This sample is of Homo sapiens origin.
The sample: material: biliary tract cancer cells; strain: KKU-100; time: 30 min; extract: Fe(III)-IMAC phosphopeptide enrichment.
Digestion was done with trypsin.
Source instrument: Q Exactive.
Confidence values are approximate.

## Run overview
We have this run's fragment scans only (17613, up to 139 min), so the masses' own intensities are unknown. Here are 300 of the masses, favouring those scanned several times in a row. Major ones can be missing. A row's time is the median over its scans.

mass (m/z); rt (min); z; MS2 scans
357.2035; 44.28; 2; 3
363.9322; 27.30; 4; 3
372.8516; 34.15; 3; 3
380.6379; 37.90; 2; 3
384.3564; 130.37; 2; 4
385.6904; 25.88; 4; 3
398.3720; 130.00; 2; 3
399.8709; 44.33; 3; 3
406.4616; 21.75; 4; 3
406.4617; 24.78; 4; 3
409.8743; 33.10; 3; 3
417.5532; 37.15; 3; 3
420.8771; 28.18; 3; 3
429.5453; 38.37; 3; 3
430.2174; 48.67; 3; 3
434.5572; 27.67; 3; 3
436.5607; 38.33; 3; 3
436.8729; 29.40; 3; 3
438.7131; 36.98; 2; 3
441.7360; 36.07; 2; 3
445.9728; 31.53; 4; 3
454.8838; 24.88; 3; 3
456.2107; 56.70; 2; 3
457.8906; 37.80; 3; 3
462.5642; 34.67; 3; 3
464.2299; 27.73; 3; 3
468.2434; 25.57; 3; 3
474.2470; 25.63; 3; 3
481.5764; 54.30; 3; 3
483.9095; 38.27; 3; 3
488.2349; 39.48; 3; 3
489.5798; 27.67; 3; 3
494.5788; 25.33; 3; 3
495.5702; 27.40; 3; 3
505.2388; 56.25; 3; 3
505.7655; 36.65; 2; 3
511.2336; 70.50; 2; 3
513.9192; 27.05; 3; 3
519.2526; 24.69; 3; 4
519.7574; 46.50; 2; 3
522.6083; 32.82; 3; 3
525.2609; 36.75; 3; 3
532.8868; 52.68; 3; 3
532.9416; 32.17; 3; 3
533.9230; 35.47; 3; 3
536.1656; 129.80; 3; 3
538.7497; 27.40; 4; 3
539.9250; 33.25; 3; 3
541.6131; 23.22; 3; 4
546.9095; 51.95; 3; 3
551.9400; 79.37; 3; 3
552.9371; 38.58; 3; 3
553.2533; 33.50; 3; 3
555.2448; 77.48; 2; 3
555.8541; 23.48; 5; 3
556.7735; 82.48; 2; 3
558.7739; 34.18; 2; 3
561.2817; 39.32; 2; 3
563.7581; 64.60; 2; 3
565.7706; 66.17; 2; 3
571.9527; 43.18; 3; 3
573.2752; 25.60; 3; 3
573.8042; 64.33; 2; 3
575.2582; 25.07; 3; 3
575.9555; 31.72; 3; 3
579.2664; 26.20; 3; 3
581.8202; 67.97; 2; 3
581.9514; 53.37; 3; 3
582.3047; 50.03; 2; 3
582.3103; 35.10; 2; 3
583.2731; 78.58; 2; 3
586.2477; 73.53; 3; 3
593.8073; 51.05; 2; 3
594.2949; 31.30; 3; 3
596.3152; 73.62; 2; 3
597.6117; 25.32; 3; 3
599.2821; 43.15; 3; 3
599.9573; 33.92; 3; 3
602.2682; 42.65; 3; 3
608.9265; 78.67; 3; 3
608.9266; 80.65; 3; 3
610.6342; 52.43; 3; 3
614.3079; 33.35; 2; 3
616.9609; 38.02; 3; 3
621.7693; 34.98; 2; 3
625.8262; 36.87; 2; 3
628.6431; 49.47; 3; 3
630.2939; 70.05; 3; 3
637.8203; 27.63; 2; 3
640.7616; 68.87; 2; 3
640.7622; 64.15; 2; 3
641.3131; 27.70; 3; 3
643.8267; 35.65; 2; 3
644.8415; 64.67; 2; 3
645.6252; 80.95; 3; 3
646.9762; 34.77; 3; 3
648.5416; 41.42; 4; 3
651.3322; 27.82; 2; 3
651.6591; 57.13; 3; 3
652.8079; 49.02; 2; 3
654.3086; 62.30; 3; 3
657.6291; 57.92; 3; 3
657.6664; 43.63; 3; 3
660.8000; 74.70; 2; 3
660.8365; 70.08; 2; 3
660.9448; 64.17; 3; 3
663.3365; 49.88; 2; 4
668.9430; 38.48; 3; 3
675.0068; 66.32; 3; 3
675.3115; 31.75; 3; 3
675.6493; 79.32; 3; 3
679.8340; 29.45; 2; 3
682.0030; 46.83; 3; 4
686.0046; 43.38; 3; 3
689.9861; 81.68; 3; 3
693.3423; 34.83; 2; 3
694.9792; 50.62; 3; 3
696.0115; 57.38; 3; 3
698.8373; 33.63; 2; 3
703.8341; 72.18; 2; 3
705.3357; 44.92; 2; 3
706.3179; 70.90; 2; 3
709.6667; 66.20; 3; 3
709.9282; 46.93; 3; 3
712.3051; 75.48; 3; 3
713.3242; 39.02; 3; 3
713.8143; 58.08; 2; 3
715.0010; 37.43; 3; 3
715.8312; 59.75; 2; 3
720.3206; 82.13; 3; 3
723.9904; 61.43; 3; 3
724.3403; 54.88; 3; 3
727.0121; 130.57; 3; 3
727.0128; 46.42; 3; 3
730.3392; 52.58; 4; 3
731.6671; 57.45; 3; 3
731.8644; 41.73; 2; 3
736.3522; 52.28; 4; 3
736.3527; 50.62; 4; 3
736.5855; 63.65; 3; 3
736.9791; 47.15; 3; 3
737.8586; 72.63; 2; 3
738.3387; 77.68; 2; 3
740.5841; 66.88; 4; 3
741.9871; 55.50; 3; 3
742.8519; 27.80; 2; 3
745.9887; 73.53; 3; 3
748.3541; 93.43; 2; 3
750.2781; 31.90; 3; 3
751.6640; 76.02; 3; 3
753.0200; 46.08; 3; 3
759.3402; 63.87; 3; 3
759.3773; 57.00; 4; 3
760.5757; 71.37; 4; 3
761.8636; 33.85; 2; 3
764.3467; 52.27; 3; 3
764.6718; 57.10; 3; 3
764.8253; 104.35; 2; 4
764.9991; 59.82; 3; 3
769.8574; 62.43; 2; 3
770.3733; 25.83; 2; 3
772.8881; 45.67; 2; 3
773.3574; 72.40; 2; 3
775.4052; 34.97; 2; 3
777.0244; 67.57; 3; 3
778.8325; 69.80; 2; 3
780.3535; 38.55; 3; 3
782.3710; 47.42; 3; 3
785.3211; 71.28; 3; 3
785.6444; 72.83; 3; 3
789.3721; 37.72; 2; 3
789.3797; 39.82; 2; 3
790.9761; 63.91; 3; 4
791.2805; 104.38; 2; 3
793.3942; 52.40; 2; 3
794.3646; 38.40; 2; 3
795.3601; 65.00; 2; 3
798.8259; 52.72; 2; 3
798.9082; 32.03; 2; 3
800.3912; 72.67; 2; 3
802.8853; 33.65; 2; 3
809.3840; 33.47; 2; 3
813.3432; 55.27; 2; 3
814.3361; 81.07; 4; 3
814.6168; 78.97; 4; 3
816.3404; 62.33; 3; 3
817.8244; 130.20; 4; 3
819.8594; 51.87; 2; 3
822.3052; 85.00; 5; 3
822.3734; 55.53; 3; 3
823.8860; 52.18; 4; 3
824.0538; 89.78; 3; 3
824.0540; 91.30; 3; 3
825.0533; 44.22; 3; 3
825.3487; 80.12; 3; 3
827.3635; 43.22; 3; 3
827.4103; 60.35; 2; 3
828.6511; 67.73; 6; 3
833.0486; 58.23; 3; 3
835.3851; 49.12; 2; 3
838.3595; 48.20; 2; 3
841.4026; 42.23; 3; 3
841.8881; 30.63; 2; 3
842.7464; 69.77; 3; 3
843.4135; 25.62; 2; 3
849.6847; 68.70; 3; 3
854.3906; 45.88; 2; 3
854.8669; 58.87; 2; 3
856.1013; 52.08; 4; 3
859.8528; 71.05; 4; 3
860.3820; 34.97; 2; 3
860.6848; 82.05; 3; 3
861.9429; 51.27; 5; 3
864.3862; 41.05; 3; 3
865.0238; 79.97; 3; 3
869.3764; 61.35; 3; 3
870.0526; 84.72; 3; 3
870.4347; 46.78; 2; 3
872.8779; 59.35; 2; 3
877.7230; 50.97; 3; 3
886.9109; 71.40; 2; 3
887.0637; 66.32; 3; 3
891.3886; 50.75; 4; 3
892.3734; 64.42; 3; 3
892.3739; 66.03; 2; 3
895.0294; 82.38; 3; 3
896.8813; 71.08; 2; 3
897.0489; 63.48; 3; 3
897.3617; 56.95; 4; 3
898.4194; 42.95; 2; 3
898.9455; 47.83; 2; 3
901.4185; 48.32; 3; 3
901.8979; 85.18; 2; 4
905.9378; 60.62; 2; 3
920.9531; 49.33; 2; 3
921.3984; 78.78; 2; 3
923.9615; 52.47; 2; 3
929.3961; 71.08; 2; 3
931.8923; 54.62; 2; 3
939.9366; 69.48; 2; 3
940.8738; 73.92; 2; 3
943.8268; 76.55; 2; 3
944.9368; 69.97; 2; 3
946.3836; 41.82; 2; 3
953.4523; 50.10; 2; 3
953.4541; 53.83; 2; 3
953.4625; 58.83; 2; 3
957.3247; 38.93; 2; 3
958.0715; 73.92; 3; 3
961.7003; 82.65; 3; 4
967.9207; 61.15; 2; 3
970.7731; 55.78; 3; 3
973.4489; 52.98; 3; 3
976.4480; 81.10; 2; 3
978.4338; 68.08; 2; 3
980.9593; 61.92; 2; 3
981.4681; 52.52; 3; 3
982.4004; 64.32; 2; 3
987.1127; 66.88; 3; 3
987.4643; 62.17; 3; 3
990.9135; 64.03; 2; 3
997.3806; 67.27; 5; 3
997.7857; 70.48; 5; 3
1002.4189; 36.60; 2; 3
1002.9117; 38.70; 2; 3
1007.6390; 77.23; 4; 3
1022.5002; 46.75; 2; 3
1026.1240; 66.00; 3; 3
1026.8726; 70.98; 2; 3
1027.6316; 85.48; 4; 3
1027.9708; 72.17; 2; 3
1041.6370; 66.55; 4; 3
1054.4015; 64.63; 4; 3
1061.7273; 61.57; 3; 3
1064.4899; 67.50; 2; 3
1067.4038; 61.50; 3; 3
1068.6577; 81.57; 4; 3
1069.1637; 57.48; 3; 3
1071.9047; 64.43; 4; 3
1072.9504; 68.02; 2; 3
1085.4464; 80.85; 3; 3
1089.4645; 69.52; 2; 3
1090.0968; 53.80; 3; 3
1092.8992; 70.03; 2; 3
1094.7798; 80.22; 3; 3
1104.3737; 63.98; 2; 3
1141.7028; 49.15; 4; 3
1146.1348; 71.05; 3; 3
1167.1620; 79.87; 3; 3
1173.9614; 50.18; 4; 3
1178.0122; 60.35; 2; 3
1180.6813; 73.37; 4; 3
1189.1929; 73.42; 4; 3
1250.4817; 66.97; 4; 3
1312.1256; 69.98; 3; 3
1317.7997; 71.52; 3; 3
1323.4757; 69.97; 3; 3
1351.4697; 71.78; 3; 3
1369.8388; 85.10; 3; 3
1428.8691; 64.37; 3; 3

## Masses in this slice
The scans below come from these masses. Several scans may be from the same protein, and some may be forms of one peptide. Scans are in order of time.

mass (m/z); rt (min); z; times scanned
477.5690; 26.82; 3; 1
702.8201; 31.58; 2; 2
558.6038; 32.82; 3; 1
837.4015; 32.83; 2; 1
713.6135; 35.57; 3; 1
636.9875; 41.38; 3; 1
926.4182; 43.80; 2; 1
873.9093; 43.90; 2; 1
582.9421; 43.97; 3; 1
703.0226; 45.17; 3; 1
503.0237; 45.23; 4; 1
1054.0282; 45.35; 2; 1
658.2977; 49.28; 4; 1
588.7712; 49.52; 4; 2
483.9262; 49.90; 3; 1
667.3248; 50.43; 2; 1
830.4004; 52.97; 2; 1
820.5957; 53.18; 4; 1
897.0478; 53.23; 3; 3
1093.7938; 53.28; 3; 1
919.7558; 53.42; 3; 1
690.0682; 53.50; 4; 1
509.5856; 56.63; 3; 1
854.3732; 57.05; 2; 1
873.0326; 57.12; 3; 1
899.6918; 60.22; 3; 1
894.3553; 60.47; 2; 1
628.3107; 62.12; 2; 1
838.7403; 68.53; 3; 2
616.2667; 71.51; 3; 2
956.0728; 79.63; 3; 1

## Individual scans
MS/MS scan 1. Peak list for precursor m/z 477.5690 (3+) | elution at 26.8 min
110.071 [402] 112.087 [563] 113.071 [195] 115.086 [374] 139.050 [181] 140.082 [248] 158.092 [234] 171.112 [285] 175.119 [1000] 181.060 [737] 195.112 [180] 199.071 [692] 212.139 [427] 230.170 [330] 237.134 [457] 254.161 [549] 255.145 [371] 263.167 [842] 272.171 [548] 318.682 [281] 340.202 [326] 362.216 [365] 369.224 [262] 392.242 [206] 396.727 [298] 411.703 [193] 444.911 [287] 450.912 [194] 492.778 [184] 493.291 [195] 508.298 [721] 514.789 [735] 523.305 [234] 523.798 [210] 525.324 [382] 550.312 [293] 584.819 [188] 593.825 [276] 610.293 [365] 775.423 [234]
Annotation: 175.119 -> y1, 263.167 -> y4^2, 508.298 -> y4-NH3, 199.071 -> b2-H2O, 112.087 -> imm R-NH3, 254.161 -> y2-H2O, 272.171 -> y2, 525.324 -> y4, 255.145 -> y2-NH3, 610.293 -> b6-H3PO4, 362.216 -> y6^2, 396.727 -> y7-H3PO4^2, 444.911 -> prec-H3PO4^3, 158.092 -> y1-NH3, 523.305 -> y9-H3PO4^2
Peptide call: (ac)-SSAPRS(ph)PTPRPR
Conf.: 85%
Could also be: (ac)-SSAPRSPT(ph)PRPR 10%
The fragments leave the site open.
From: Beta-parvin (PARVB, Q9HBI1)

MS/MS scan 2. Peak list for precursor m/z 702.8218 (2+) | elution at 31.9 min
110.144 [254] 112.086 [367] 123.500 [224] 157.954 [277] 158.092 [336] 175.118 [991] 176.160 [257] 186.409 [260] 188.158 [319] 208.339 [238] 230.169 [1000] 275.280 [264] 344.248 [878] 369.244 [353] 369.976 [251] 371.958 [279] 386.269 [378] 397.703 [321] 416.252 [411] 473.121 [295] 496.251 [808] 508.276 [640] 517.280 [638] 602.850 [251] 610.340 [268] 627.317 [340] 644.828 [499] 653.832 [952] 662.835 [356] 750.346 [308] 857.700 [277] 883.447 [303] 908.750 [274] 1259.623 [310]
Annotation: none
Peptide call: not identified

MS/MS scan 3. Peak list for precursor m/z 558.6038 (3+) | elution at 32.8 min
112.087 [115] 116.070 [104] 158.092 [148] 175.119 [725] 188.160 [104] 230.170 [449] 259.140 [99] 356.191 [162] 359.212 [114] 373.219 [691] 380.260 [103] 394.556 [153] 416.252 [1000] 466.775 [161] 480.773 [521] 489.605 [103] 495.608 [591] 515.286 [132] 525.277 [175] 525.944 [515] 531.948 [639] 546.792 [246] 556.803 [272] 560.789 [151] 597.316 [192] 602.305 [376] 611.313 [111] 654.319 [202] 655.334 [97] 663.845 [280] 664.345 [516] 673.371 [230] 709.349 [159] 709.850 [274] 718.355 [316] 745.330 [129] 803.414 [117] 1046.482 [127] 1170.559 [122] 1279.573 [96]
Annotation: 416.252 -> b3^2, 175.119 -> y1, 373.219 -> y3, 480.773 -> b4^2, 525.944 -> prec-H3PO4^3, 230.170 -> tag ion, 602.305 -> b6-H3PO4^2, 356.191 -> y3-NH3, 560.789 -> b5^2, 158.092 -> y1-NH3, 745.330 -> y6-H3PO4, 112.087 -> imm R-NH3, 359.212 -> b1, 259.140 -> y2-NH3
Peptide call: (tmt)-EK(tmt)DEC(cam)T(ph)PTR
Conf.: 99%
Could also be: -
From: U2 snRNP-associated SURP motif-containing protein (U2SURP, O15042)

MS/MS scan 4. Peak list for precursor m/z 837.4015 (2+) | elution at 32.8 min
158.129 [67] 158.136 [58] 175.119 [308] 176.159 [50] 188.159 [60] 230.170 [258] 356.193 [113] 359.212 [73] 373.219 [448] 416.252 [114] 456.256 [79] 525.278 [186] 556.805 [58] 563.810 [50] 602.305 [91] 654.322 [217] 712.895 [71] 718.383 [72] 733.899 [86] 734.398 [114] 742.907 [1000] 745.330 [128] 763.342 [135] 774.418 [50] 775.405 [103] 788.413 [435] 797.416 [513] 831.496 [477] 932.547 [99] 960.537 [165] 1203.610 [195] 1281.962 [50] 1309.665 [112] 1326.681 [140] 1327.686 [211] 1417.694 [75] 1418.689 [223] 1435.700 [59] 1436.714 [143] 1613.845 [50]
Same neutral mass as scan 3, in a different charge state and at about the same time. Recurring here: scan 3's b1, y1 and y3.
Annotation: 831.496 -> b3, 373.219 -> y3, 788.413 -> prec-H3PO4^2, 175.119 -> y1, 230.170 -> tag ion, 1203.610 -> b6-H3PO4, 960.537 -> b4, 745.330 -> y6-H3PO4, 356.193 -> y3-NH3, 932.547 -> a4, 602.305 -> b6-H3PO4^2, 456.256 -> y4-H3PO4, 359.212 -> b1
Peptide call: (tmt)-EK(tmt)DEC(cam)T(ph)PTR
Conf.: 99%
Could also be: -
From: U2 snRNP-associated SURP motif-containing protein (U2SURP, O15042)

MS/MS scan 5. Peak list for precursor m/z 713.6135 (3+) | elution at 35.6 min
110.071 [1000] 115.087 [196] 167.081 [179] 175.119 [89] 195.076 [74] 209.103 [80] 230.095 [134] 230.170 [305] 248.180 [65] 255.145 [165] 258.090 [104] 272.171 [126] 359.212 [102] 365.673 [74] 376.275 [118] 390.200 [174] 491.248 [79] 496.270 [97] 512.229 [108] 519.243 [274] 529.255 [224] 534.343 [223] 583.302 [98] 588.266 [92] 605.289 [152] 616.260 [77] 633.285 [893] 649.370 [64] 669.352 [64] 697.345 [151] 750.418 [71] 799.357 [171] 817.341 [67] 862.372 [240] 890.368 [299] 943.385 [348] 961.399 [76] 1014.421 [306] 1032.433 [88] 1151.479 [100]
Annotation: 110.071 -> imm H, 633.285 -> b3, 943.385 -> y8-H3PO4, 1014.421 -> y9-H3PO4, 230.170 -> tag ion, 890.368 -> b5, 519.243 -> b2, 862.372 -> a5, 529.255 -> y4, 390.200 -> b1, 255.145 -> y2-NH3, 605.289 -> a3, 230.095 -> internal PC(cam)-CO, 272.171 -> y2, 512.229 -> y4-NH3, 258.090 -> internal PC(cam), 1151.479 -> y10-H3PO4, 175.119 -> y1, 209.103 -> internal HA, 491.248 -> a2, 616.260 -> b3-NH3, 817.341 -> y6
Peptide call: (tmt)-C(cam)ENPC(cam)HAGS(ph)C(cam)QPC(cam)PR
Conf.: 99%
Could also be: -
From: NF-X1-type zinc finger protein NFXL1 (NFXL1, Q6ZNB6)

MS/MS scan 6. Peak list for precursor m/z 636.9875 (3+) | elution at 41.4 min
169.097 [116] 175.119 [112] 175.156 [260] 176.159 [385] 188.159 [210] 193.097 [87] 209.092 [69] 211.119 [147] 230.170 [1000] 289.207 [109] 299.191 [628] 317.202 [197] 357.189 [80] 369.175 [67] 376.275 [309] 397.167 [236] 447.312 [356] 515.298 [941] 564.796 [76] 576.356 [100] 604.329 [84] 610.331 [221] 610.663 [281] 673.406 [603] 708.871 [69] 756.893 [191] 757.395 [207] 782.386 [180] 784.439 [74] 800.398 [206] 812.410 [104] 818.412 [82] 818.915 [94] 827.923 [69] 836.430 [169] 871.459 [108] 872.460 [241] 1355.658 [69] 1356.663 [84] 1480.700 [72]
Annotation: 230.170 -> tag ion, 515.298 -> y7^2, 673.406 -> y4, 447.312 -> y2, 376.275 -> y1, 397.167 -> b1, 757.395 -> y12^2 iso1, 756.893 -> y12^2, 782.386 -> b6-H3PO4, 576.356 -> y3, 604.329 -> prec-H3PO4^3, 357.189 -> internal ARE, 784.439 -> y5-H2O, 369.175 -> a1
Peptide call: (tmt)-S(ph)PAAEDAREPEAK(tmt)
Conf.: 99%
Could also be: -
From: Symplekin (SYMPK, Q92797)

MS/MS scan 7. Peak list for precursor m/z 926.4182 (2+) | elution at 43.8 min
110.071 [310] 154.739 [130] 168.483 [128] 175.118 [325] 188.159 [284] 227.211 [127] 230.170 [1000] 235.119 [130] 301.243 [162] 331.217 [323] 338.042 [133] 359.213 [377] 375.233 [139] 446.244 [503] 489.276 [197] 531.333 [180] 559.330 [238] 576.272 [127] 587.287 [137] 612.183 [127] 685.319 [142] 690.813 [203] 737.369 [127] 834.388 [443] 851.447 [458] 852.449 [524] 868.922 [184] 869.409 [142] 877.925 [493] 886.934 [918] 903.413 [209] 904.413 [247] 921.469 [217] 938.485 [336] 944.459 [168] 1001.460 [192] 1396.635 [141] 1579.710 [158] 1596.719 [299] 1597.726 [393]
Annotation: 230.170 -> tag ion, 446.244 -> b2, 851.447 -> y7, 834.388 -> b5, 359.213 -> b1, 175.118 -> y1, 331.217 -> a1, 110.071 -> imm H, 559.330 -> b3, 903.413 -> b6-H3PO4, 489.276 -> y4, 531.333 -> a3, 375.233 -> y3, 737.369 -> y6-NH3
Peptide call: (tmt)-ESLC(cam)DS(ph)PHQNLSR
Conf.: 99%
Could also be: -
From: U2 snRNP-associated SURP motif-containing protein (U2SURP, O15042)

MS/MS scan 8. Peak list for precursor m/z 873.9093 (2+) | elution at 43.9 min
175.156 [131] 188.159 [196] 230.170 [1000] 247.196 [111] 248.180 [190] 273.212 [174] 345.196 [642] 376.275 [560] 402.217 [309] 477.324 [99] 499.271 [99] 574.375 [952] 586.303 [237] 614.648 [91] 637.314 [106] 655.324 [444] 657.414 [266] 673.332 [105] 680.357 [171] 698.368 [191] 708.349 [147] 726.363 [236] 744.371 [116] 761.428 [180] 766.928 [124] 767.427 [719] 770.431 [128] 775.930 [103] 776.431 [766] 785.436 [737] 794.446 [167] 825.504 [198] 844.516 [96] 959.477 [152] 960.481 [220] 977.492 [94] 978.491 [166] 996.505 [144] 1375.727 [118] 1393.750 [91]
Annotation: 230.170 -> tag ion, 574.375 -> y3, 345.196 -> b1, 376.275 -> y1, 655.324 -> b5-H3PO4, 402.217 -> b2, 657.414 -> y4-H3PO4, 586.303 -> b4, 726.363 -> b6-H3PO4, 825.504 -> y6-H3PO4, 499.271 -> b3, 477.324 -> y2, 977.492 -> y7-NH3
Peptide call: (tmt)-DGPSS(ph)APAT(ph)PTK(tmt)
Conf.: 95%
Could also be: -
From: Deubiquitinating protein VCPIP1 (VCPIP1, Q96JH7)

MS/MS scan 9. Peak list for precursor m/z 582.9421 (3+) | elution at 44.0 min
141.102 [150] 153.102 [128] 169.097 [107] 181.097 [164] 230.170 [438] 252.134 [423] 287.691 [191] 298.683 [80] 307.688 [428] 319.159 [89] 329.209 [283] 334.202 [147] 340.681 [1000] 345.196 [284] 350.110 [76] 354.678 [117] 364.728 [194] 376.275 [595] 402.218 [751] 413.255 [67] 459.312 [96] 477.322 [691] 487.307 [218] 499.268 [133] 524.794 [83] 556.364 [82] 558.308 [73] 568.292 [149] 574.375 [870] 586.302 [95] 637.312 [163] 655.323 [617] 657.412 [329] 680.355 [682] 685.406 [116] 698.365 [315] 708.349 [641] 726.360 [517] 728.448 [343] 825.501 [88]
The same neutral mass as scan 8, in a different charge state and at about the same time. Recurring here: scan 8's b1, b2, b3, b4, y1, y2 and y3.
Annotation: 574.375 -> y3, 402.218 -> b2, 477.322 -> y2, 655.323 -> b5-H3PO4, 376.275 -> y1, 726.360 -> b6-H3PO4, 230.170 -> tag ion, 728.448 -> y5-H3PO4, 657.412 -> y4-H3PO4, 345.196 -> b1, 329.209 -> y4-H3PO4^2, 364.728 -> y5-H3PO4^2, 287.691 -> y3^2, 141.102 -> internal AP-CO, 568.292 -> b4-H2O, 499.268 -> b3, 169.097 -> internal AP, 459.312 -> y2-H2O, 586.302 -> b4, 825.501 -> y6-H3PO4, 556.364 -> y3-H2O, 350.110 -> internal PAT(ph), 558.308 -> a4, 413.255 -> y6-H3PO4^2
Peptide call: (tmt)-DGPSS(ph)APAT(ph)PTK(tmt)
Conf.: 90%
Could also be: (tmt)-DGPS(ph)SAPAT(ph)PTK(tmt) 10%
The fragments leave the site open.
From: Deubiquitinating protein VCPIP1 (VCPIP1, Q96JH7)

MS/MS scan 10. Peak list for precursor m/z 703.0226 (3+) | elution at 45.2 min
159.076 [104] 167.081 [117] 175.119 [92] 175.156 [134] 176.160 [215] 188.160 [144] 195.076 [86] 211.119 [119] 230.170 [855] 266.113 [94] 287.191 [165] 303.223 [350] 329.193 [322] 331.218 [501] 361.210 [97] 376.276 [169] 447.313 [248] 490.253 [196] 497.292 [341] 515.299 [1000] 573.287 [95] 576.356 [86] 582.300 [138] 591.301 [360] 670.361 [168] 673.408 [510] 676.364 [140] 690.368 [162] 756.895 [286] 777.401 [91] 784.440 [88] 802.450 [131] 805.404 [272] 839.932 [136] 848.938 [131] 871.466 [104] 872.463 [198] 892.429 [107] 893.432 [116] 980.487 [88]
Relative to scan 6, the neutral mass is about 198.11 Da heavier. Shared peaks include that scan's y1, y2, y3, y4, y7^2 and y12^2.
Annotation: 515.299 -> y7^2, 230.170 -> tag ion, 673.408 -> y4, 331.218 -> b1, 303.223 -> a1, 497.292 -> b3-H3PO4, 756.895 -> y12^2, 447.313 -> y2, 376.276 -> y1, 670.361 -> prec-H3PO4^3, 839.932 -> y14-H3PO4^2, 802.450 -> y5, 784.440 -> y5-H2O, 980.487 -> b8-H3PO4, 576.356 -> y3
Peptide call: (tmt)-TPS(ph)PAAEDAREPEAK(tmt)
Conf.: 98%
Could also be: -
From: Symplekin (SYMPK, Q92797)

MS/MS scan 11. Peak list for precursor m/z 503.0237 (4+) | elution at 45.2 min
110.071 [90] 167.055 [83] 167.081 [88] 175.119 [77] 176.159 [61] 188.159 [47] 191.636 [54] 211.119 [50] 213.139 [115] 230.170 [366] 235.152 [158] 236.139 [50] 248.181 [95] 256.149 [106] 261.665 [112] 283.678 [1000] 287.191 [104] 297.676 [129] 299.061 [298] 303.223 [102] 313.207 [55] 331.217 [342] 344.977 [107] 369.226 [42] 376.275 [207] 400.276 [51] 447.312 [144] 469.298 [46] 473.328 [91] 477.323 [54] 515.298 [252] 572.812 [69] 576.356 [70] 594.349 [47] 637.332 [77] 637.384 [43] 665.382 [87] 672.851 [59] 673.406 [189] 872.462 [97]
Relative to scan 10, this peptide measures about 97.98 Da lighter. Shared peaks include that scan's b1, y1, y2, y3, y4 and y7^2.
Annotation: 230.170 -> tag ion, 331.217 -> b1, 515.298 -> y7^2, 376.275 -> y1, 673.406 -> y4, 447.312 -> y2, 303.223 -> a1, 665.382 -> b5, 637.332 -> y9^2, 576.356 -> y3, 572.812 -> y8^2, 672.851 -> y10^2, 400.276 -> a2, 594.349 -> b4, 469.298 -> a3, 637.384 -> a5
Peptide call: (tmt)-TPS(-h2o)PAAEDAREPEAK(tmt)
Conf.: 85%
Could also be: -
From: Symplekin (SYMPK, Q92797)

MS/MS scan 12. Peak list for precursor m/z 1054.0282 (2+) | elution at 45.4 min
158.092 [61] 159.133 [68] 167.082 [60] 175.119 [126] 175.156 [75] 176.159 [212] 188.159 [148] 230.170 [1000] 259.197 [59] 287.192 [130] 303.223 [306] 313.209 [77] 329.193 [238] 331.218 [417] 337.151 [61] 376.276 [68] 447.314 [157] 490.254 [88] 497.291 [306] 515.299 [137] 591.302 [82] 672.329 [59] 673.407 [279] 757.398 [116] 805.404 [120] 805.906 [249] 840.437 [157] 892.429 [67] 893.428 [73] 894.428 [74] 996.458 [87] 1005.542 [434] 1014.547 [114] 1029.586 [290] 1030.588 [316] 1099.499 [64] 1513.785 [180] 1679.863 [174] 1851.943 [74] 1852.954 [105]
The same neutral mass as scan 10, at another charge and at about the same time. The peaks in common include scan 10's b1, y1, y2, y4 and y7^2.
Annotation: 230.170 -> tag ion, 331.218 -> b1, 1030.588 -> y7 iso1, 497.291 -> b3-H3PO4, 303.223 -> a1, 1029.586 -> y7, 673.407 -> y4, 447.314 -> y2, 515.299 -> y7^2, 376.276 -> y1
Peptide call: (tmt)-TPS(ph)PAAEDAREPEAK(tmt)
Conf.: 85%
Could also be: -
From: Symplekin (SYMPK, Q92797)

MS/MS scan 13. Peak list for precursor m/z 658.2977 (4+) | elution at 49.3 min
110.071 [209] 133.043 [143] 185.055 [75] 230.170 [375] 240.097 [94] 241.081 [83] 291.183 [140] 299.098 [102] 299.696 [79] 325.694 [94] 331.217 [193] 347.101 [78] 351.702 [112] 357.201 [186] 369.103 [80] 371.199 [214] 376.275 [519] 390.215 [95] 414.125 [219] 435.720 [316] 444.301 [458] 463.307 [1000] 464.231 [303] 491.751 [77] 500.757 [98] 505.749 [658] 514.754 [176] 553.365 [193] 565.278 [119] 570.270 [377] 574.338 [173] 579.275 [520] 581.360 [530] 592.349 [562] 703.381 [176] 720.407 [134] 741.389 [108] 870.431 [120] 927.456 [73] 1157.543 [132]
Annotation: 463.307 -> y2, 505.749 -> b7-H2O^2, 592.349 -> y3, 581.360 -> b3, 579.275 -> b8^2, 376.275 -> y1, 444.301 -> b2, 570.270 -> b8-H2O^2, 230.170 -> tag ion, 435.720 -> b5^2, 464.231 -> b6^2, 371.199 -> b4^2, 110.071 -> imm H, 553.365 -> a3, 331.217 -> b1, 514.754 -> b7^2, 703.381 -> y4-NH3, 574.338 -> y3-H2O, 133.043 -> imm C(cam), 291.183 -> b3^2, 720.407 -> y4, 1157.543 -> b8, 870.431 -> b5, 351.702 -> y4-H2O^2, 741.389 -> b4, 347.101 -> internal C(cam)EG, 927.456 -> b6
Peptide call: (tmt)-TLHC(cam)EGTEINS(ph)DDEQESK(tmt)
Conf.: 95%
Could also be: -
From: Condensin complex subunit 3 (NCAPG, Q9BPX3)

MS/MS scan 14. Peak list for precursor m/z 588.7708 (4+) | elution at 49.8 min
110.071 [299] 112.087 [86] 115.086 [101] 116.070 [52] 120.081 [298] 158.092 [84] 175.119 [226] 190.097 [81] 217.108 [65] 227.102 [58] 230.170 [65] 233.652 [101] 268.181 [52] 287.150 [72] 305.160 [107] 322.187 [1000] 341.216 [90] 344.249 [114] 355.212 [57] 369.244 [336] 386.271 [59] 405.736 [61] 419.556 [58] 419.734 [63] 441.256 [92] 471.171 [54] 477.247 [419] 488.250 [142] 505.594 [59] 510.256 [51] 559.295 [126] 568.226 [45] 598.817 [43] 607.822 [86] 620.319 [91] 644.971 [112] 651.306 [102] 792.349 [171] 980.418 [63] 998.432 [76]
Annotation: 322.187 -> y2, 477.247 -> b6^2, 110.071 -> imm H, 120.081 -> imm F, 175.119 -> y1, 792.349 -> y6, 305.160 -> y2-NH3, 651.306 -> y10-H3PO4^2, 233.652 -> b2-NH3^2, 620.319 -> b8-NH3^2, 112.087 -> imm R-NH3, 158.092 -> y1-NH3, 998.432 -> y8-H3PO4, 230.170 -> tag ion, 419.734 -> b5^2, 386.271 -> b1, 419.556 -> b8^3, 227.102 -> internal PE, 355.212 -> b4^2, 471.171 -> y7-H2O^2, 568.226 -> internal PPEED
Peptide call: (tmt)-RPPEEDFRHS(ph)PEEDFR
Conf.: 99%
Could also be: -
From: RNA-binding protein 12B (RBM12B, Q8IXT5)

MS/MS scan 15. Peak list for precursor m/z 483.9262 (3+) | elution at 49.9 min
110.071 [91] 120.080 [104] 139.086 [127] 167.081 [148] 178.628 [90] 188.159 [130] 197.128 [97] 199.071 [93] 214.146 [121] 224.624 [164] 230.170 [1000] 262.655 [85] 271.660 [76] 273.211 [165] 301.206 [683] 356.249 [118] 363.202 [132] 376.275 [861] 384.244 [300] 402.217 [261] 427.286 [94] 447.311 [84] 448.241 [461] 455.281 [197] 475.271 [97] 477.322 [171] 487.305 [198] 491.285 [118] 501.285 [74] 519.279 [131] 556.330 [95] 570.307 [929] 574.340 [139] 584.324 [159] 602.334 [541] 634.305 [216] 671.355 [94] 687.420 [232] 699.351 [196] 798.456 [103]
Annotation: 230.170 -> tag ion, 570.307 -> b4-CH4SO, 376.275 -> y1, 301.206 -> b1, 448.241 -> b2, 384.244 -> b2-CH4SO, 687.420 -> y4, 634.305 -> b4, 487.305 -> y2-H2O, 455.281 -> b3-CH4SO, 699.351 -> b5-CH4SO, 273.211 -> a1, 574.340 -> y3, 519.279 -> b3, 491.285 -> a3, 798.456 -> y5-H2O, 556.330 -> y3-H2O
Peptide call: (tmt)-AM(ox)ADELS(-h2o)EK(tmt)
Conf.: 65%
Could also be: (tmt)-AM(ox)ADELSE(-h2o)K(tmt) 25%
The fragments leave the site open.
From: Caveolin-1 (CAV1, Q03135)

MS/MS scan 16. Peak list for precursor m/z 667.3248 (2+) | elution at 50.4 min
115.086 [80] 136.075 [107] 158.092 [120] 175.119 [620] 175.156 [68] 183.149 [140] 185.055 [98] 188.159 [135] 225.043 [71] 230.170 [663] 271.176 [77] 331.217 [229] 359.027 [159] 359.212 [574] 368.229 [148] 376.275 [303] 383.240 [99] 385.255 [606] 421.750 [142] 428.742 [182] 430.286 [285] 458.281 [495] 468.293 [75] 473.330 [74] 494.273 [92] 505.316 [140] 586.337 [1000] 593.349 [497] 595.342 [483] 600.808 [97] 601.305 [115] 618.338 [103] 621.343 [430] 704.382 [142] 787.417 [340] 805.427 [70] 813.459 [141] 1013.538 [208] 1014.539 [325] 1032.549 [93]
Annotation: 230.170 -> tag ion, 175.119 -> y1, 385.255 -> y3, 359.212 -> b1, 593.349 -> a3, 458.281 -> b2, 621.343 -> b3, 430.286 -> a2, 331.217 -> a1, 368.229 -> y3-NH3, 704.382 -> b4-CH4SO, 158.092 -> y1-NH3, 136.075 -> imm Y, 618.338 -> prec-H3PO4^2, 271.176 -> y2-NH3, 468.293 -> y4-H3PO4
Peptide call: (tmt)-EVYM(ox)T(ph)PLR
Conf.: 99%
Could also be: -
From: Condensin complex subunit 3 (NCAPG, Q9BPX3)

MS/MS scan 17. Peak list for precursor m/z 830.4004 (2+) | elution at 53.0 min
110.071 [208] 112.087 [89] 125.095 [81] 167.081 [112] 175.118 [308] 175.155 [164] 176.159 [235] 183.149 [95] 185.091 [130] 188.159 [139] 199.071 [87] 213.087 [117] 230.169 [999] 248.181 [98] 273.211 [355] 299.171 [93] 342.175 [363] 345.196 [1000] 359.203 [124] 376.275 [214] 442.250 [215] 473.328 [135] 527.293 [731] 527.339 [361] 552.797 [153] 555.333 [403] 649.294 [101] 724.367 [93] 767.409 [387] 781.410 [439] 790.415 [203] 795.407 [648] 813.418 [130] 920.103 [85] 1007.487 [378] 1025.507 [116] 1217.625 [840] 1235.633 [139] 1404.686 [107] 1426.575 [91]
Annotation: 345.196 -> b1, 230.169 -> tag ion, 1217.625 -> y13-H3PO4, 527.293 -> y5, 795.407 -> y9-H3PO4, 781.410 -> prec-H3PO4^2, 555.333 -> b3, 767.409 -> b5, 1007.487 -> y11-H3PO4, 342.175 -> y3-NH3, 527.339 -> a3, 175.118 -> y1, 442.250 -> b2, 185.091 -> internal PS, 359.203 -> y3, 213.087 -> internal PD, 167.081 -> internal PS-H2O, 649.294 -> y13-H2O^2, 724.367 -> y8-H3PO4, 112.087 -> imm R-NH3
Peptide call: (tmt)-DPLPDAGAS(ph)PAPSR
Conf.: 99%
Could also be: -
From: Protein phosphatase 1D (PPM1D, O15297)

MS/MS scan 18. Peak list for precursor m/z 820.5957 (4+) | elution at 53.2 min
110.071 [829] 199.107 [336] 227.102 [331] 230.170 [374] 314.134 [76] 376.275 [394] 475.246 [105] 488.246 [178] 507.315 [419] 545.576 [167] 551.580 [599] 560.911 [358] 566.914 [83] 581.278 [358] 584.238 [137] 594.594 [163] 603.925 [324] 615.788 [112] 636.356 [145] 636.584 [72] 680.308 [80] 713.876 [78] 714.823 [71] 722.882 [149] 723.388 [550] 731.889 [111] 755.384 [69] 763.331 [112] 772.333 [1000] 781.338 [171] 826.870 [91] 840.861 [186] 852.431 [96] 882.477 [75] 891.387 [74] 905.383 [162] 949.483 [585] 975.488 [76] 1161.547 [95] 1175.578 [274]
Annotation: 110.071 -> imm H, 949.483 -> y6, 723.388 -> y4, 507.315 -> y2, 376.275 -> y1, 230.170 -> tag ion, 581.278 -> b8^2, 199.107 -> internal PE-CO, 227.102 -> internal PE, 1175.578 -> y8, 488.246 -> b6^2, 636.356 -> y3, 615.788 -> b9-H3PO4^2, 475.246 -> y6^2, 852.431 -> y5, 1161.547 -> b8, 680.308 -> b10-H3PO4^2, 314.134 -> internal PES, 975.488 -> b6
Peptide call: (tmt)-RC(cam)QTAEADS(ph)ES(ph)DHEVPEPESEMK(tmt)
Conf.: 99%
Could also be: -
From: Condensin complex subunit 3 (NCAPG, Q9BPX3)

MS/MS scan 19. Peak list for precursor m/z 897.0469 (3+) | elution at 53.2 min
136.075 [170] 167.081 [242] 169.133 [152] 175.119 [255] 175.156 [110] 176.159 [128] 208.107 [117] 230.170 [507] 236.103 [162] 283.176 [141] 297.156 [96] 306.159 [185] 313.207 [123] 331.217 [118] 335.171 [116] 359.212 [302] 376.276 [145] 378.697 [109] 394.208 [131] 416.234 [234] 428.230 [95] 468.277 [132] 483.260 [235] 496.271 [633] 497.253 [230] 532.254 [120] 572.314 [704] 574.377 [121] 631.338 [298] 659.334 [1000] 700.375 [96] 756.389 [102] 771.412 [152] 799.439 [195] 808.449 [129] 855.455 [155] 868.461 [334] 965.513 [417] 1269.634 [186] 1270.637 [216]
Annotation: 659.334 -> b3, 572.314 -> y6, 496.271 -> b2, 230.170 -> tag ion, 965.513 -> y10, 868.461 -> y9, 359.212 -> b1, 631.338 -> a3, 175.119 -> y1, 483.260 -> y10^2, 497.253 -> internal HYPV, 136.075 -> imm Y, 855.455 -> b5, 771.412 -> y8, 468.277 -> a2, 394.208 -> internal PPAQ, 331.217 -> a1, 378.697 -> b4^2, 756.389 -> b4, 297.156 -> internal PAQ, 700.375 -> y7, 428.230 -> b5^2
Peptide call: (tmt)-EHYPVSS(ph)PSS(ph)PS(ph)PPAQPGGVSR
Conf.: 40%
Could also be: (tmt)-EHYPVS(ph)S(ph)PSSPS(ph)PPAQPGGVSR 10%; (tmt)-EHYPVSS(ph)PS(ph)SPS(ph)PPAQPGGVSR 10%; (tmt)-EHYPVS(ph)SPSS(ph)PS(ph)PPAQPGGVSR 10%
The fragments leave the site open.
From: Ankyrin repeat domain-containing protein 17 (ANKRD17, O75179), if the peptide is right

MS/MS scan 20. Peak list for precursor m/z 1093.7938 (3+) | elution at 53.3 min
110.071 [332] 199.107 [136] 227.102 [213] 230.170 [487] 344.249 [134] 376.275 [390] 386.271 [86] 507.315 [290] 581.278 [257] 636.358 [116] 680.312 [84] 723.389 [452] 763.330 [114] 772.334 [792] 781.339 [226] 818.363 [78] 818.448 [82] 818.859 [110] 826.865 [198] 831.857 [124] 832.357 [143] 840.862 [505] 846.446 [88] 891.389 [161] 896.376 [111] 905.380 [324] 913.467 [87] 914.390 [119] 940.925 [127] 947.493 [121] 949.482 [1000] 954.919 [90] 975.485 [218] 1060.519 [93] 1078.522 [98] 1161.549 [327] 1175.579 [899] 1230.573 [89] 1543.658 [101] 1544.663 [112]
The same neutral mass as scan 18, at another charge and at about the same time. The peaks in common include scan 18's b8, b8^2, y1, y2, y3, y4, y6 and y8.
Annotation: 949.482 -> y6, 1175.579 -> y8, 230.170 -> tag ion, 723.389 -> y4, 376.275 -> y1, 110.071 -> imm H, 1161.549 -> b8, 507.315 -> y2, 581.278 -> b8^2, 975.485 -> b6, 227.102 -> internal PE, 199.107 -> internal PE-CO, 947.493 -> a6, 636.358 -> y3, 1078.522 -> y7, 1060.519 -> y7-H2O, 1230.573 -> b9-H3PO4, 846.446 -> b5, 386.271 -> b1, 680.312 -> b10-H3PO4^2, 818.448 -> a5
Peptide call: (tmt)-RC(cam)QTAEADS(ph)ES(ph)DHEVPEPESEMK(tmt)
Conf.: 99%
Could also be: -
From: Condensin complex subunit 3 (NCAPG, Q9BPX3)

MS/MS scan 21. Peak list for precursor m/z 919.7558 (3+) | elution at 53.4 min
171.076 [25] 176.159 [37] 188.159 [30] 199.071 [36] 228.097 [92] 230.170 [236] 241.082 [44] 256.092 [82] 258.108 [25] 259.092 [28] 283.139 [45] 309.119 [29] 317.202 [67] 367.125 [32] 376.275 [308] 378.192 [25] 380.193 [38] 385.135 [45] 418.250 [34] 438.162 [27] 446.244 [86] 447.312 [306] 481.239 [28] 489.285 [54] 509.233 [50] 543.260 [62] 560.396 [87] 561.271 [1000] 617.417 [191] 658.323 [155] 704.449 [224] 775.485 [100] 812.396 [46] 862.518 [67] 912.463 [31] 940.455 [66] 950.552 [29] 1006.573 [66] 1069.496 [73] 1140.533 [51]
Annotation: 561.271 -> b3, 376.275 -> y1, 447.312 -> y2, 230.170 -> tag ion, 704.449 -> y5, 617.417 -> y4, 658.323 -> b4, 775.485 -> y6, 560.396 -> y3, 446.244 -> b2, 1069.496 -> b8, 862.518 -> y7, 317.202 -> b1, 1006.573 -> y9, 940.455 -> b7, 543.260 -> b3-H2O, 1140.533 -> b9, 509.233 -> internal PPGQE, 812.396 -> b6, 283.139 -> internal PGQ, 241.082 -> internal EE-H2O, 380.193 -> internal PPGQ, 418.250 -> a2, 912.463 -> a7, 259.092 -> internal EE, 258.108 -> internal QE
Peptide call: (tmt)-SEDPPGQEAGS(ph)EEEGSSASGLAK(tmt)
Conf.: 95%
Could also be: -
From: Clustered mitochondria protein homolog (CLUH, O75153)

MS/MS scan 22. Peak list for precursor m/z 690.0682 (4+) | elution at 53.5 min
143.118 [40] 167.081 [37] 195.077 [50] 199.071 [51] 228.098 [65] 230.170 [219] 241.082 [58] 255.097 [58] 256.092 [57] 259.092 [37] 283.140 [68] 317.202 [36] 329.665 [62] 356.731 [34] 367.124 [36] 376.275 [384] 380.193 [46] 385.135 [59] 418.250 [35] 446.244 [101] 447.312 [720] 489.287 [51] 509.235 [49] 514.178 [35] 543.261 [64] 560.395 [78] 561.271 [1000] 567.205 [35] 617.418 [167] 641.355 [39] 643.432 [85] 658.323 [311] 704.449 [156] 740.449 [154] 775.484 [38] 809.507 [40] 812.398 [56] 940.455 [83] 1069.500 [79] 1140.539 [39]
Annotation: 561.271 -> b3, 447.312 -> y2, 376.275 -> y1, 658.323 -> b4, 230.170 -> tag ion, 617.418 -> y4, 704.449 -> y5, 446.244 -> b2, 940.455 -> b7, 1069.500 -> b8, 560.395 -> y3, 283.140 -> internal PGQ, 543.261 -> b3-H2O, 241.082 -> internal EE-H2O, 812.398 -> b6, 509.235 -> internal PPGQE, 380.193 -> internal PPGQ, 1140.539 -> b9, 775.484 -> y6, 259.092 -> internal EE, 317.202 -> b1, 418.250 -> a2
Peptide call: (tmt)-SEDPPGQEAGS(ph)EEEGSSASGLAK(tmt)
Conf.: 40%
Could also be: (tmt)-SEDPPGQEAGSEEEGS(ph)SASGLAK(tmt) 30%; (tmt)-SEDPPGQEAGSEEEGSS(ph)ASGLAK(tmt) 30%
The fragments leave the site open.
From: Clustered mitochondria protein homolog (CLUH, O75153)

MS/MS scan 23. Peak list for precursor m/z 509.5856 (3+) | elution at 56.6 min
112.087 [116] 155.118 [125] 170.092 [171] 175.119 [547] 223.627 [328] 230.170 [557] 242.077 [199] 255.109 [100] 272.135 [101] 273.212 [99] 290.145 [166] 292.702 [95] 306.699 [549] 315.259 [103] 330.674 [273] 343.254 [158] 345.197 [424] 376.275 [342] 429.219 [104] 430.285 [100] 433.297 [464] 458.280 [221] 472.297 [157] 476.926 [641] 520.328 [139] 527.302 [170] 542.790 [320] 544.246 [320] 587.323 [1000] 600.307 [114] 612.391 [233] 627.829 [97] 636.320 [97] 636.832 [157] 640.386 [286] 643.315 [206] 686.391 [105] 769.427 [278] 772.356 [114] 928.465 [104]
Annotation: 476.926 -> prec-H3PO4^3, 230.170 -> tag ion, 175.119 -> y1, 345.197 -> b1, 223.627 -> y3^2, 544.246 -> y4-NH3, 542.790 -> y9-H3PO4^2, 640.386 -> b4-H3PO4, 769.427 -> b5-H3PO4, 330.674 -> y5^2, 458.280 -> b2, 643.315 -> y5-NH3, 527.302 -> b3-H3PO4, 290.145 -> y2, 112.087 -> imm R-NH3, 772.356 -> y6-NH3, 429.219 -> y3-NH3, 272.135 -> y2-H2O, 430.285 -> a2, 627.829 -> b9-H3PO4^2
Peptide call: (tmt)-DLS(ph)LEVDRDR
Conf.: 99%
Could also be: -
From: E3 ubiquitin-protein ligase UBR5 (UBR5, O95071)

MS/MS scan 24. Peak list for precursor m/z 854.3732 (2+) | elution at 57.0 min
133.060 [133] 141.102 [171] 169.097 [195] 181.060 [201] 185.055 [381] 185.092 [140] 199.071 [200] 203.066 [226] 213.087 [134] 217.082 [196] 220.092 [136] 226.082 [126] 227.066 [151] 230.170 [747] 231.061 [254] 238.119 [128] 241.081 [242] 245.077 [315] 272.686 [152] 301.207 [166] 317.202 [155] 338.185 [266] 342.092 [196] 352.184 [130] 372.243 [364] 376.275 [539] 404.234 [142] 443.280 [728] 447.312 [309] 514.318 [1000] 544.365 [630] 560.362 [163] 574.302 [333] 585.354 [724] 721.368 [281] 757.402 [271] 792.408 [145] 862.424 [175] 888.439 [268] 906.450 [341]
Annotation: 230.170 -> tag ion, 906.450 -> b7-H3PO4, 574.302 -> b4-H3PO4, 721.368 -> b5-H3PO4, 203.066 -> y2-NH3, 317.202 -> b1, 792.408 -> b6-H3PO4, 404.234 -> b2, 220.092 -> y2, 133.060 -> y1
Peptide call: (tmt)-SSTS(ph)FANIQENSN
Conf.: 60%
Could also be: (tmt)-SST(ph)SFANIQENSN 35%
The fragments leave the site open.
From: Osteopetrosis-associated transmembrane protein 1 (OSTM1, Q86WC4)

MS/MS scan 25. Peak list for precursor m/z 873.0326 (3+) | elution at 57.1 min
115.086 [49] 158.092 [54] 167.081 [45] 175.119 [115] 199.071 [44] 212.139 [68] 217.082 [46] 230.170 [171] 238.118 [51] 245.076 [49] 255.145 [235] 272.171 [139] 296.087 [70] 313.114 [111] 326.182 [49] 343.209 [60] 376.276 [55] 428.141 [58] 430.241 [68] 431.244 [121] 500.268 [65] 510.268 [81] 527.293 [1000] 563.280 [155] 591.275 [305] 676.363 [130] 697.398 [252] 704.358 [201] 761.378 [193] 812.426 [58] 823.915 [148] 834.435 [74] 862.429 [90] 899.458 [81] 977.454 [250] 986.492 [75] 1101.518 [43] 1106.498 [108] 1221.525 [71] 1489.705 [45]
Annotation: 527.293 -> y5, 591.275 -> b3, 697.398 -> y7, 977.454 -> b7, 255.145 -> y2-NH3, 704.358 -> b4, 761.378 -> b5, 230.170 -> tag ion, 563.280 -> a3, 272.171 -> y2, 676.363 -> a4, 431.244 -> b2, 175.119 -> y1, 1106.498 -> b8, 862.429 -> b6, 510.268 -> y5-NH3, 899.458 -> y9, 986.492 -> y10, 834.435 -> a6, 1221.525 -> b9, 430.241 -> y4, 343.209 -> y3, 812.426 -> y8, 158.092 -> y1-NH3, 326.182 -> y3-NH3, 245.076 -> internal DE, 217.082 -> internal TD, 199.071 -> internal TD-H2O, 1101.518 -> y11
Peptide call: (tmt)-SNC(cam)LGTDEDS(ph)QDSSDGIPSAPR
Conf.: 99%
Could also be: -
From: Histone acetyltransferase KAT5 (KAT5, Q92993)

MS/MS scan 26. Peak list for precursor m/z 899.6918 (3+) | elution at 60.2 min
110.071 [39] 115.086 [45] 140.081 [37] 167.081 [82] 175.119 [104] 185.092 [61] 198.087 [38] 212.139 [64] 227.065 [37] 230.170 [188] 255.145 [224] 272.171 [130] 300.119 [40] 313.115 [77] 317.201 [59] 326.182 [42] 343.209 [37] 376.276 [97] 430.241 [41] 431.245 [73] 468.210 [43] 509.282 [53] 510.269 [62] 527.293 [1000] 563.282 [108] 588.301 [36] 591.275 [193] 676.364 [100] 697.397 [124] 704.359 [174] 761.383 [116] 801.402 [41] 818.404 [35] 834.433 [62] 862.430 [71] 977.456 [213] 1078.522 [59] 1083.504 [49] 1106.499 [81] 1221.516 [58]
Against scan 25, this peptide measures about 79.98 Da heavier. Recurring here: scan 25's b8, b9, y1, y2, y3, y4, y5 and y7.
Annotation: 527.293 -> y5, 255.145 -> y2-NH3, 977.456 -> b7, 591.275 -> b3, 230.170 -> tag ion, 704.359 -> b4, 272.171 -> y2, 697.397 -> y7, 761.383 -> b5, 563.282 -> a3, 175.119 -> y1, 676.364 -> a4, 167.081 -> internal PS-H2O, 1106.499 -> b8, 431.245 -> b2, 862.430 -> b6, 834.433 -> a6, 510.269 -> y5-NH3, 185.092 -> internal PS, 317.201 -> b1, 1221.516 -> b9, 509.282 -> y5-H2O, 1083.504 -> y11-H3PO4, 326.182 -> y3-NH3, 430.241 -> y4, 343.209 -> y3
Peptide call: (tmt)-SNC(cam)LGTDEDS(ph)QDS(ph)SDGIPSAPR
Conf.: 55%
Could also be: (tmt)-SNC(cam)LGTDEDS(ph)QDSS(ph)DGIPSAPR 35%; (tmt)-SNC(cam)LGTDEDSQDS(ph)S(ph)DGIPSAPR 5%
The fragments leave the site open.
From: Histone acetyltransferase KAT5 (KAT5, Q92993)

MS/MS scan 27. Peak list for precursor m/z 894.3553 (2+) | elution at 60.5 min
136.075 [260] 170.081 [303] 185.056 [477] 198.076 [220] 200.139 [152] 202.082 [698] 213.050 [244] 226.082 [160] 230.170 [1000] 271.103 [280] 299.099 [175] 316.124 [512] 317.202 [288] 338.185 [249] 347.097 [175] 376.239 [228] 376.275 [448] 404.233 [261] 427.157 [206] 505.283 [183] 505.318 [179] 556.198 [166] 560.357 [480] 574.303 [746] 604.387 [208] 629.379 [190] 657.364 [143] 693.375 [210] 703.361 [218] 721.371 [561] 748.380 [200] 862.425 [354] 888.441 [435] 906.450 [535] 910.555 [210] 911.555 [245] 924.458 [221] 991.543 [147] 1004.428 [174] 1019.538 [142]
Annotation: 230.170 -> tag ion, 574.303 -> b4-H3PO4, 202.082 -> y2-H3PO4, 721.371 -> b5-H3PO4, 906.450 -> b7-H3PO4, 316.124 -> y3-H3PO4, 317.202 -> b1, 404.233 -> b2, 376.239 -> a2, 505.283 -> b3, 1004.428 -> b7, 1019.538 -> b8-H3PO4
Peptide call: (tmt)-SSTS(ph)FANIQENS(ph)N
Conf.: 95%
Could also be: -
From: Osteopetrosis-associated transmembrane protein 1 (OSTM1, Q86WC4)

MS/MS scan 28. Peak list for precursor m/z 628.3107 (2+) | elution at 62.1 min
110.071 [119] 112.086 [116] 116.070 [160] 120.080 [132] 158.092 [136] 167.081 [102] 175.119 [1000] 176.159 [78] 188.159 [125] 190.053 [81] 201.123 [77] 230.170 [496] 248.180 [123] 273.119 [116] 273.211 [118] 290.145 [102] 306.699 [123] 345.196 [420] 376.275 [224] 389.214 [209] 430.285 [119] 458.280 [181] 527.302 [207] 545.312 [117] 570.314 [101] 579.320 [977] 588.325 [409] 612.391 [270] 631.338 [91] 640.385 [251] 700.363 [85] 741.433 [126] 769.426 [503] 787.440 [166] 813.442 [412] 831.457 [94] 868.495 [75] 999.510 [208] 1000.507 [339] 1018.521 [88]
Compared with scan 23, this peptide measures about 271.13 Da lighter. Recurring here: that scan's b1, b2, y1 and y2.
Annotation: 175.119 -> y1, 579.320 -> prec-H3PO4^2, 769.426 -> b5-H3PO4, 230.170 -> tag ion, 345.196 -> b1, 813.442 -> y7-H3PO4, 640.385 -> b4-H3PO4, 389.214 -> y3, 527.302 -> b3-H3PO4, 458.280 -> b2, 158.092 -> y1-NH3, 430.285 -> a2, 273.119 -> y2-NH3, 112.086 -> imm R-NH3, 290.145 -> y2, 631.338 -> y5, 700.363 -> y6-H3PO4, 868.495 -> b6-H3PO4
Peptide call: (tmt)-DLS(ph)LEVDR
Conf.: 99%
Could also be: -
From: E3 ubiquitin-protein ligase UBR5 (UBR5, O95071)

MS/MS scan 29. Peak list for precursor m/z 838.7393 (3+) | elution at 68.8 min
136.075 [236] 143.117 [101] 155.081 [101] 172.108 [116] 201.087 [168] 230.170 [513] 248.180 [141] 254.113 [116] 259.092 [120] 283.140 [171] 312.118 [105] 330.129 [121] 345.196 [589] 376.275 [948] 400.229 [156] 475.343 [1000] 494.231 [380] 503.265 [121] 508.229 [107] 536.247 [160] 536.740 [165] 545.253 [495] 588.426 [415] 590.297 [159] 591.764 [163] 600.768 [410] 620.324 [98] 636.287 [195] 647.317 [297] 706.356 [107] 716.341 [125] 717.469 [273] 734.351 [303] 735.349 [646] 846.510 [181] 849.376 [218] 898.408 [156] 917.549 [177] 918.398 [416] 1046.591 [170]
Annotation: 475.343 -> y2, 376.275 -> y1, 345.196 -> b1, 230.170 -> tag ion, 918.398 -> b8-H3PO4, 588.426 -> y3, 717.469 -> y4, 846.510 -> y5, 917.549 -> y6, 283.140 -> internal PGQ, 1046.591 -> y7, 201.087 -> internal EA, 716.341 -> b6-H3PO4, 330.129 -> internal EAE, 259.092 -> internal EE, 312.118 -> internal EAE-H2O, 155.081 -> internal PG
Peptide call: (tmt)-N(deam)GT(ph)SGSDSPGQAVEAEEIVK(tmt)
Conf.: 90%
Could also be: -
From: CTD small phosphatase-like protein 2 (CTDSPL2, Q05D32)

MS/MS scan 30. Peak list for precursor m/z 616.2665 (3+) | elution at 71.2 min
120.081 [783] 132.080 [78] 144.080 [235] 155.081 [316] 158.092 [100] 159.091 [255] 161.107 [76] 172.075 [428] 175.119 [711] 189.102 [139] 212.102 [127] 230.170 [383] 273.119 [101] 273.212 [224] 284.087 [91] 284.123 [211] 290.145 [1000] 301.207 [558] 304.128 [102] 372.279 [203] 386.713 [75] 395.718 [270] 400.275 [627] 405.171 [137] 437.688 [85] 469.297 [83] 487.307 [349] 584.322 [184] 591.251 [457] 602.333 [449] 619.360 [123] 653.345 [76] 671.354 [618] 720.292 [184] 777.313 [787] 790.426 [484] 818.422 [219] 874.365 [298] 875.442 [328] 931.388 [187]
Annotation: 290.145 -> y2, 777.313 -> y6, 120.081 -> imm F, 175.119 -> y1, 400.275 -> b2, 671.354 -> b5-H3PO4, 301.207 -> b1, 591.251 -> y4, 602.333 -> b4, 230.170 -> tag ion, 487.307 -> b3, 875.442 -> b7-H3PO4, 155.081 -> internal GP, 874.365 -> y7, 159.091 -> imm W, 273.212 -> a1, 818.422 -> b6-H3PO4, 284.123 -> internal PGE, 372.279 -> a2, 931.388 -> y8, 584.322 -> b4-H2O, 720.292 -> y5, 405.171 -> y3, 212.102 -> internal GPG, 273.119 -> y2-NH3, 158.092 -> y1-NH3, 437.688 -> y7^2, 469.297 -> b3-H2O
Peptide call: (tmt)-AVSDS(ph)FGPGEWDDR
Conf.: 99%
Could also be: -
From: Protein lifeguard 3 (TMBIM1, Q969X1)

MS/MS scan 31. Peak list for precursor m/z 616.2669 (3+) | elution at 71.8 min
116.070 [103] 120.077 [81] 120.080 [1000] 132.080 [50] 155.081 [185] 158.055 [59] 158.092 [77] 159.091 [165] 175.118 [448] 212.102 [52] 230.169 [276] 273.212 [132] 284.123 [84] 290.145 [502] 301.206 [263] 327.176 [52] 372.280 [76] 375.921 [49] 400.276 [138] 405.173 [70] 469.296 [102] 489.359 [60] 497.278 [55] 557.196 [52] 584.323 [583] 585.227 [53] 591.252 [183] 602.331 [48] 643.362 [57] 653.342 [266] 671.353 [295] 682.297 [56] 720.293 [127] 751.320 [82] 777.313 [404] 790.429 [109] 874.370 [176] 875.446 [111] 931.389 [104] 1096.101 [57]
Same precursor as scan 30. A modification may sit on another residue here, which would move the fragments between the two sites. The peaks in common include that scan's y1, y2, y3, y4, y5, y6, y7 and y8.
Annotation: 120.080 -> imm F, 584.323 -> b4-H3PO4, 290.145 -> y2, 175.118 -> y1, 777.313 -> y6, 671.353 -> b5-H3PO4, 230.169 -> tag ion, 301.206 -> b1, 155.081 -> internal GP, 591.252 -> y4, 874.370 -> y7, 159.091 -> imm W, 400.276 -> b2, 273.212 -> a1, 720.293 -> y5, 875.446 -> b7-H3PO4, 931.389 -> y8, 469.296 -> b3-H3PO4, 284.123 -> internal PGE, 751.320 -> b5-H2O, 158.092 -> y1-NH3, 372.280 -> a2, 405.173 -> y3, 682.297 -> b4, 585.227 -> internal PGEWD, 212.102 -> internal GPG
Peptide call: (tmt)-AVS(ph)DSFGPGEWDDR
Conf.: 95%
Could also be: -
From: Protein lifeguard 3 (TMBIM1, Q969X1)

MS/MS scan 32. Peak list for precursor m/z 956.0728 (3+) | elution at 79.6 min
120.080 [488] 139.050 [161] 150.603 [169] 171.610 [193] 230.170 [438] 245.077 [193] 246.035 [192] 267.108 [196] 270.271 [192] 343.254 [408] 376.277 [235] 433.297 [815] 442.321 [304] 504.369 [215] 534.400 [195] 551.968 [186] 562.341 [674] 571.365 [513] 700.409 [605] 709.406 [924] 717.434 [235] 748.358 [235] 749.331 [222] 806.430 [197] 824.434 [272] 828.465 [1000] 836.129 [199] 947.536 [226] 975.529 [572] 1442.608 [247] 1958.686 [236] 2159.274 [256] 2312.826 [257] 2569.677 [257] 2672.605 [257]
Annotation: 828.465 -> b5, 709.406 -> y4, 433.297 -> y2, 562.341 -> y3, 700.409 -> b4, 975.529 -> b6, 571.365 -> b3, 120.080 -> imm F, 230.170 -> tag ion, 343.254 -> b1, 442.321 -> b2, 824.434 -> y5, 376.277 -> y1, 947.536 -> a6, 806.430 -> y5-H2O, 245.077 -> internal DE
Peptide call: (tmt)-LVEEQFSS(ph)S(ph)SEEGDEDFEGK(tmt)
Conf.: 20%
Could also be: (tmt)-LVEEQFSS(ph)SS(ph)EEGDEDFEGK(tmt) 20%; (tmt)-LVEEQFSSS(ph)S(ph)EEGDEDFEGK(tmt) 15%; (tmt)-LVEEQFS(ph)S(ph)SSEEGDEDFEGK(tmt) 15%
The fragments leave the site open.
From: NF-X1-type zinc finger protein NFXL1 (NFXL1, Q6ZNB6), if the peptide is right

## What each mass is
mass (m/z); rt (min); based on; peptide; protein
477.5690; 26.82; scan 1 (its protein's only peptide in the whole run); (ac)-SSAPRS(ph)PTPRPR (site uncertain); PARVB (rests on one peptide)
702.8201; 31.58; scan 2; unlabelled; -
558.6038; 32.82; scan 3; (tmt)-EK(tmt)DEC(cam)T(ph)PTR; U2SURP
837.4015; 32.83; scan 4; (tmt)-EK(tmt)DEC(cam)T(ph)PTR; U2SURP
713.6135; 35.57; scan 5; (tmt)-C(cam)ENPC(cam)HAGS(ph)C(cam)QPC(cam)PR; NFXL1
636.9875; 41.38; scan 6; (tmt)-S(ph)PAAEDAREPEAK(tmt); SYMPK
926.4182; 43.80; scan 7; (tmt)-ESLC(cam)DS(ph)PHQNLSR; U2SURP
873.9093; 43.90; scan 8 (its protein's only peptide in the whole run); (tmt)-DGPSS(ph)APAT(ph)PTK(tmt); VCPIP1 (rests on one peptide)
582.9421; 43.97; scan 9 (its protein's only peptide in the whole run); (tmt)-DGPSS(ph)APAT(ph)PTK(tmt) (site uncertain); VCPIP1 (rests on one peptide)
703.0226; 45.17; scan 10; (tmt)-TPS(ph)PAAEDAREPEAK(tmt); SYMPK
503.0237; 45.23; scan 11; (tmt)-TPS(-h2o)PAAEDAREPEAK(tmt); SYMPK
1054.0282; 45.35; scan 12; (tmt)-TPS(ph)PAAEDAREPEAK(tmt); SYMPK
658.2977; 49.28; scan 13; (tmt)-TLHC(cam)EGTEINS(ph)DDEQESK(tmt); NCAPG
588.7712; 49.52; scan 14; (tmt)-RPPEEDFRHS(ph)PEEDFR; RBM12B
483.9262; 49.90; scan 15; (tmt)-AM(ox)ADELS(-h2o)EK(tmt) (site uncertain); CAV1
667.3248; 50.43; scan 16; (tmt)-EVYM(ox)T(ph)PLR; NCAPG
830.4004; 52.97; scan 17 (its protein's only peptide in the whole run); (tmt)-DPLPDAGAS(ph)PAPSR; PPM1D (rests on one peptide)
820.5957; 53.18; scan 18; (tmt)-RC(cam)QTAEADS(ph)ES(ph)DHEVPEPESEMK(tmt); NCAPG
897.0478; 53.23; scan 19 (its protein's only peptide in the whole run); (tmt)-EHYPVSS(ph)PSS(ph)PS(ph)PPAQPGGVSR (only a guess); ANKRD17, if the peptide is right (rests on one peptide)
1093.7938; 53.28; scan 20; (tmt)-RC(cam)QTAEADS(ph)ES(ph)DHEVPEPESEMK(tmt); NCAPG
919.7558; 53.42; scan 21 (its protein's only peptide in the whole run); (tmt)-SEDPPGQEAGS(ph)EEEGSSASGLAK(tmt); CLUH (rests on one peptide)
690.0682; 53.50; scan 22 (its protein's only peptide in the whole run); (tmt)-SEDPPGQEAGS(ph)EEEGSSASGLAK(tmt) (site uncertain); CLUH (rests on one peptide)
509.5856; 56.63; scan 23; (tmt)-DLS(ph)LEVDRDR; UBR5
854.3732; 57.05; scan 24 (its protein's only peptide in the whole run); (tmt)-SSTS(ph)FANIQENSN (site uncertain); OSTM1 (rests on one peptide)
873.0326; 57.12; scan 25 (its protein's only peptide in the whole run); (tmt)-SNC(cam)LGTDEDS(ph)QDSSDGIPSAPR; KAT5 (rests on one peptide)
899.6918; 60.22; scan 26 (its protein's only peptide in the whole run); (tmt)-SNC(cam)LGTDEDS(ph)QDS(ph)SDGIPSAPR (site uncertain); KAT5 (rests on one peptide)
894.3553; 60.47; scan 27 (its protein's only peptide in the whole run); (tmt)-SSTS(ph)FANIQENS(ph)N; OSTM1 (rests on one peptide)
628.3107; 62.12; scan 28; (tmt)-DLS(ph)LEVDR; UBR5
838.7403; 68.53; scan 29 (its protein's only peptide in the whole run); (tmt)-N(deam)GT(ph)SGSDSPGQAVEAEEIVK(tmt); CTDSPL2 (rests on one peptide)
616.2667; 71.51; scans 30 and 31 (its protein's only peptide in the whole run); (tmt)-AVSDS(ph)FGPGEWDDR; TMBIM1 (rests on one peptide)
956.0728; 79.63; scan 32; (tmt)-LVEEQFSS(ph)S(ph)SEEGDEDFEGK(tmt) (only a guess); NFXL1, if the peptide is right

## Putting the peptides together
- Scans 3, 4 and 7: 2 peptides of U2 snRNP-associated SURP motif-containing protein (U2SURP, O15042). These scans cover residues 62-74 and 914-922 of its 1029 residues.
- Scans 6, 10, 11 and 12: 2 peptides of Symplekin (SYMPK, Q92797). These scans cover residues 1257-1271 of its 1274 residues.
- Scans 13, 16, 18 and 20: 3 peptides of Condensin complex subunit 3 (NCAPG, Q9BPX3). These scans cover residues 664-681, 927-934 and 965-987 of its 1015 residues.
- Scans 23 and 28: 2 peptides of E3 ubiquitin-protein ligase UBR5 (UBR5, O95071). These scans cover residues 2239-2248 of its 2799 residues.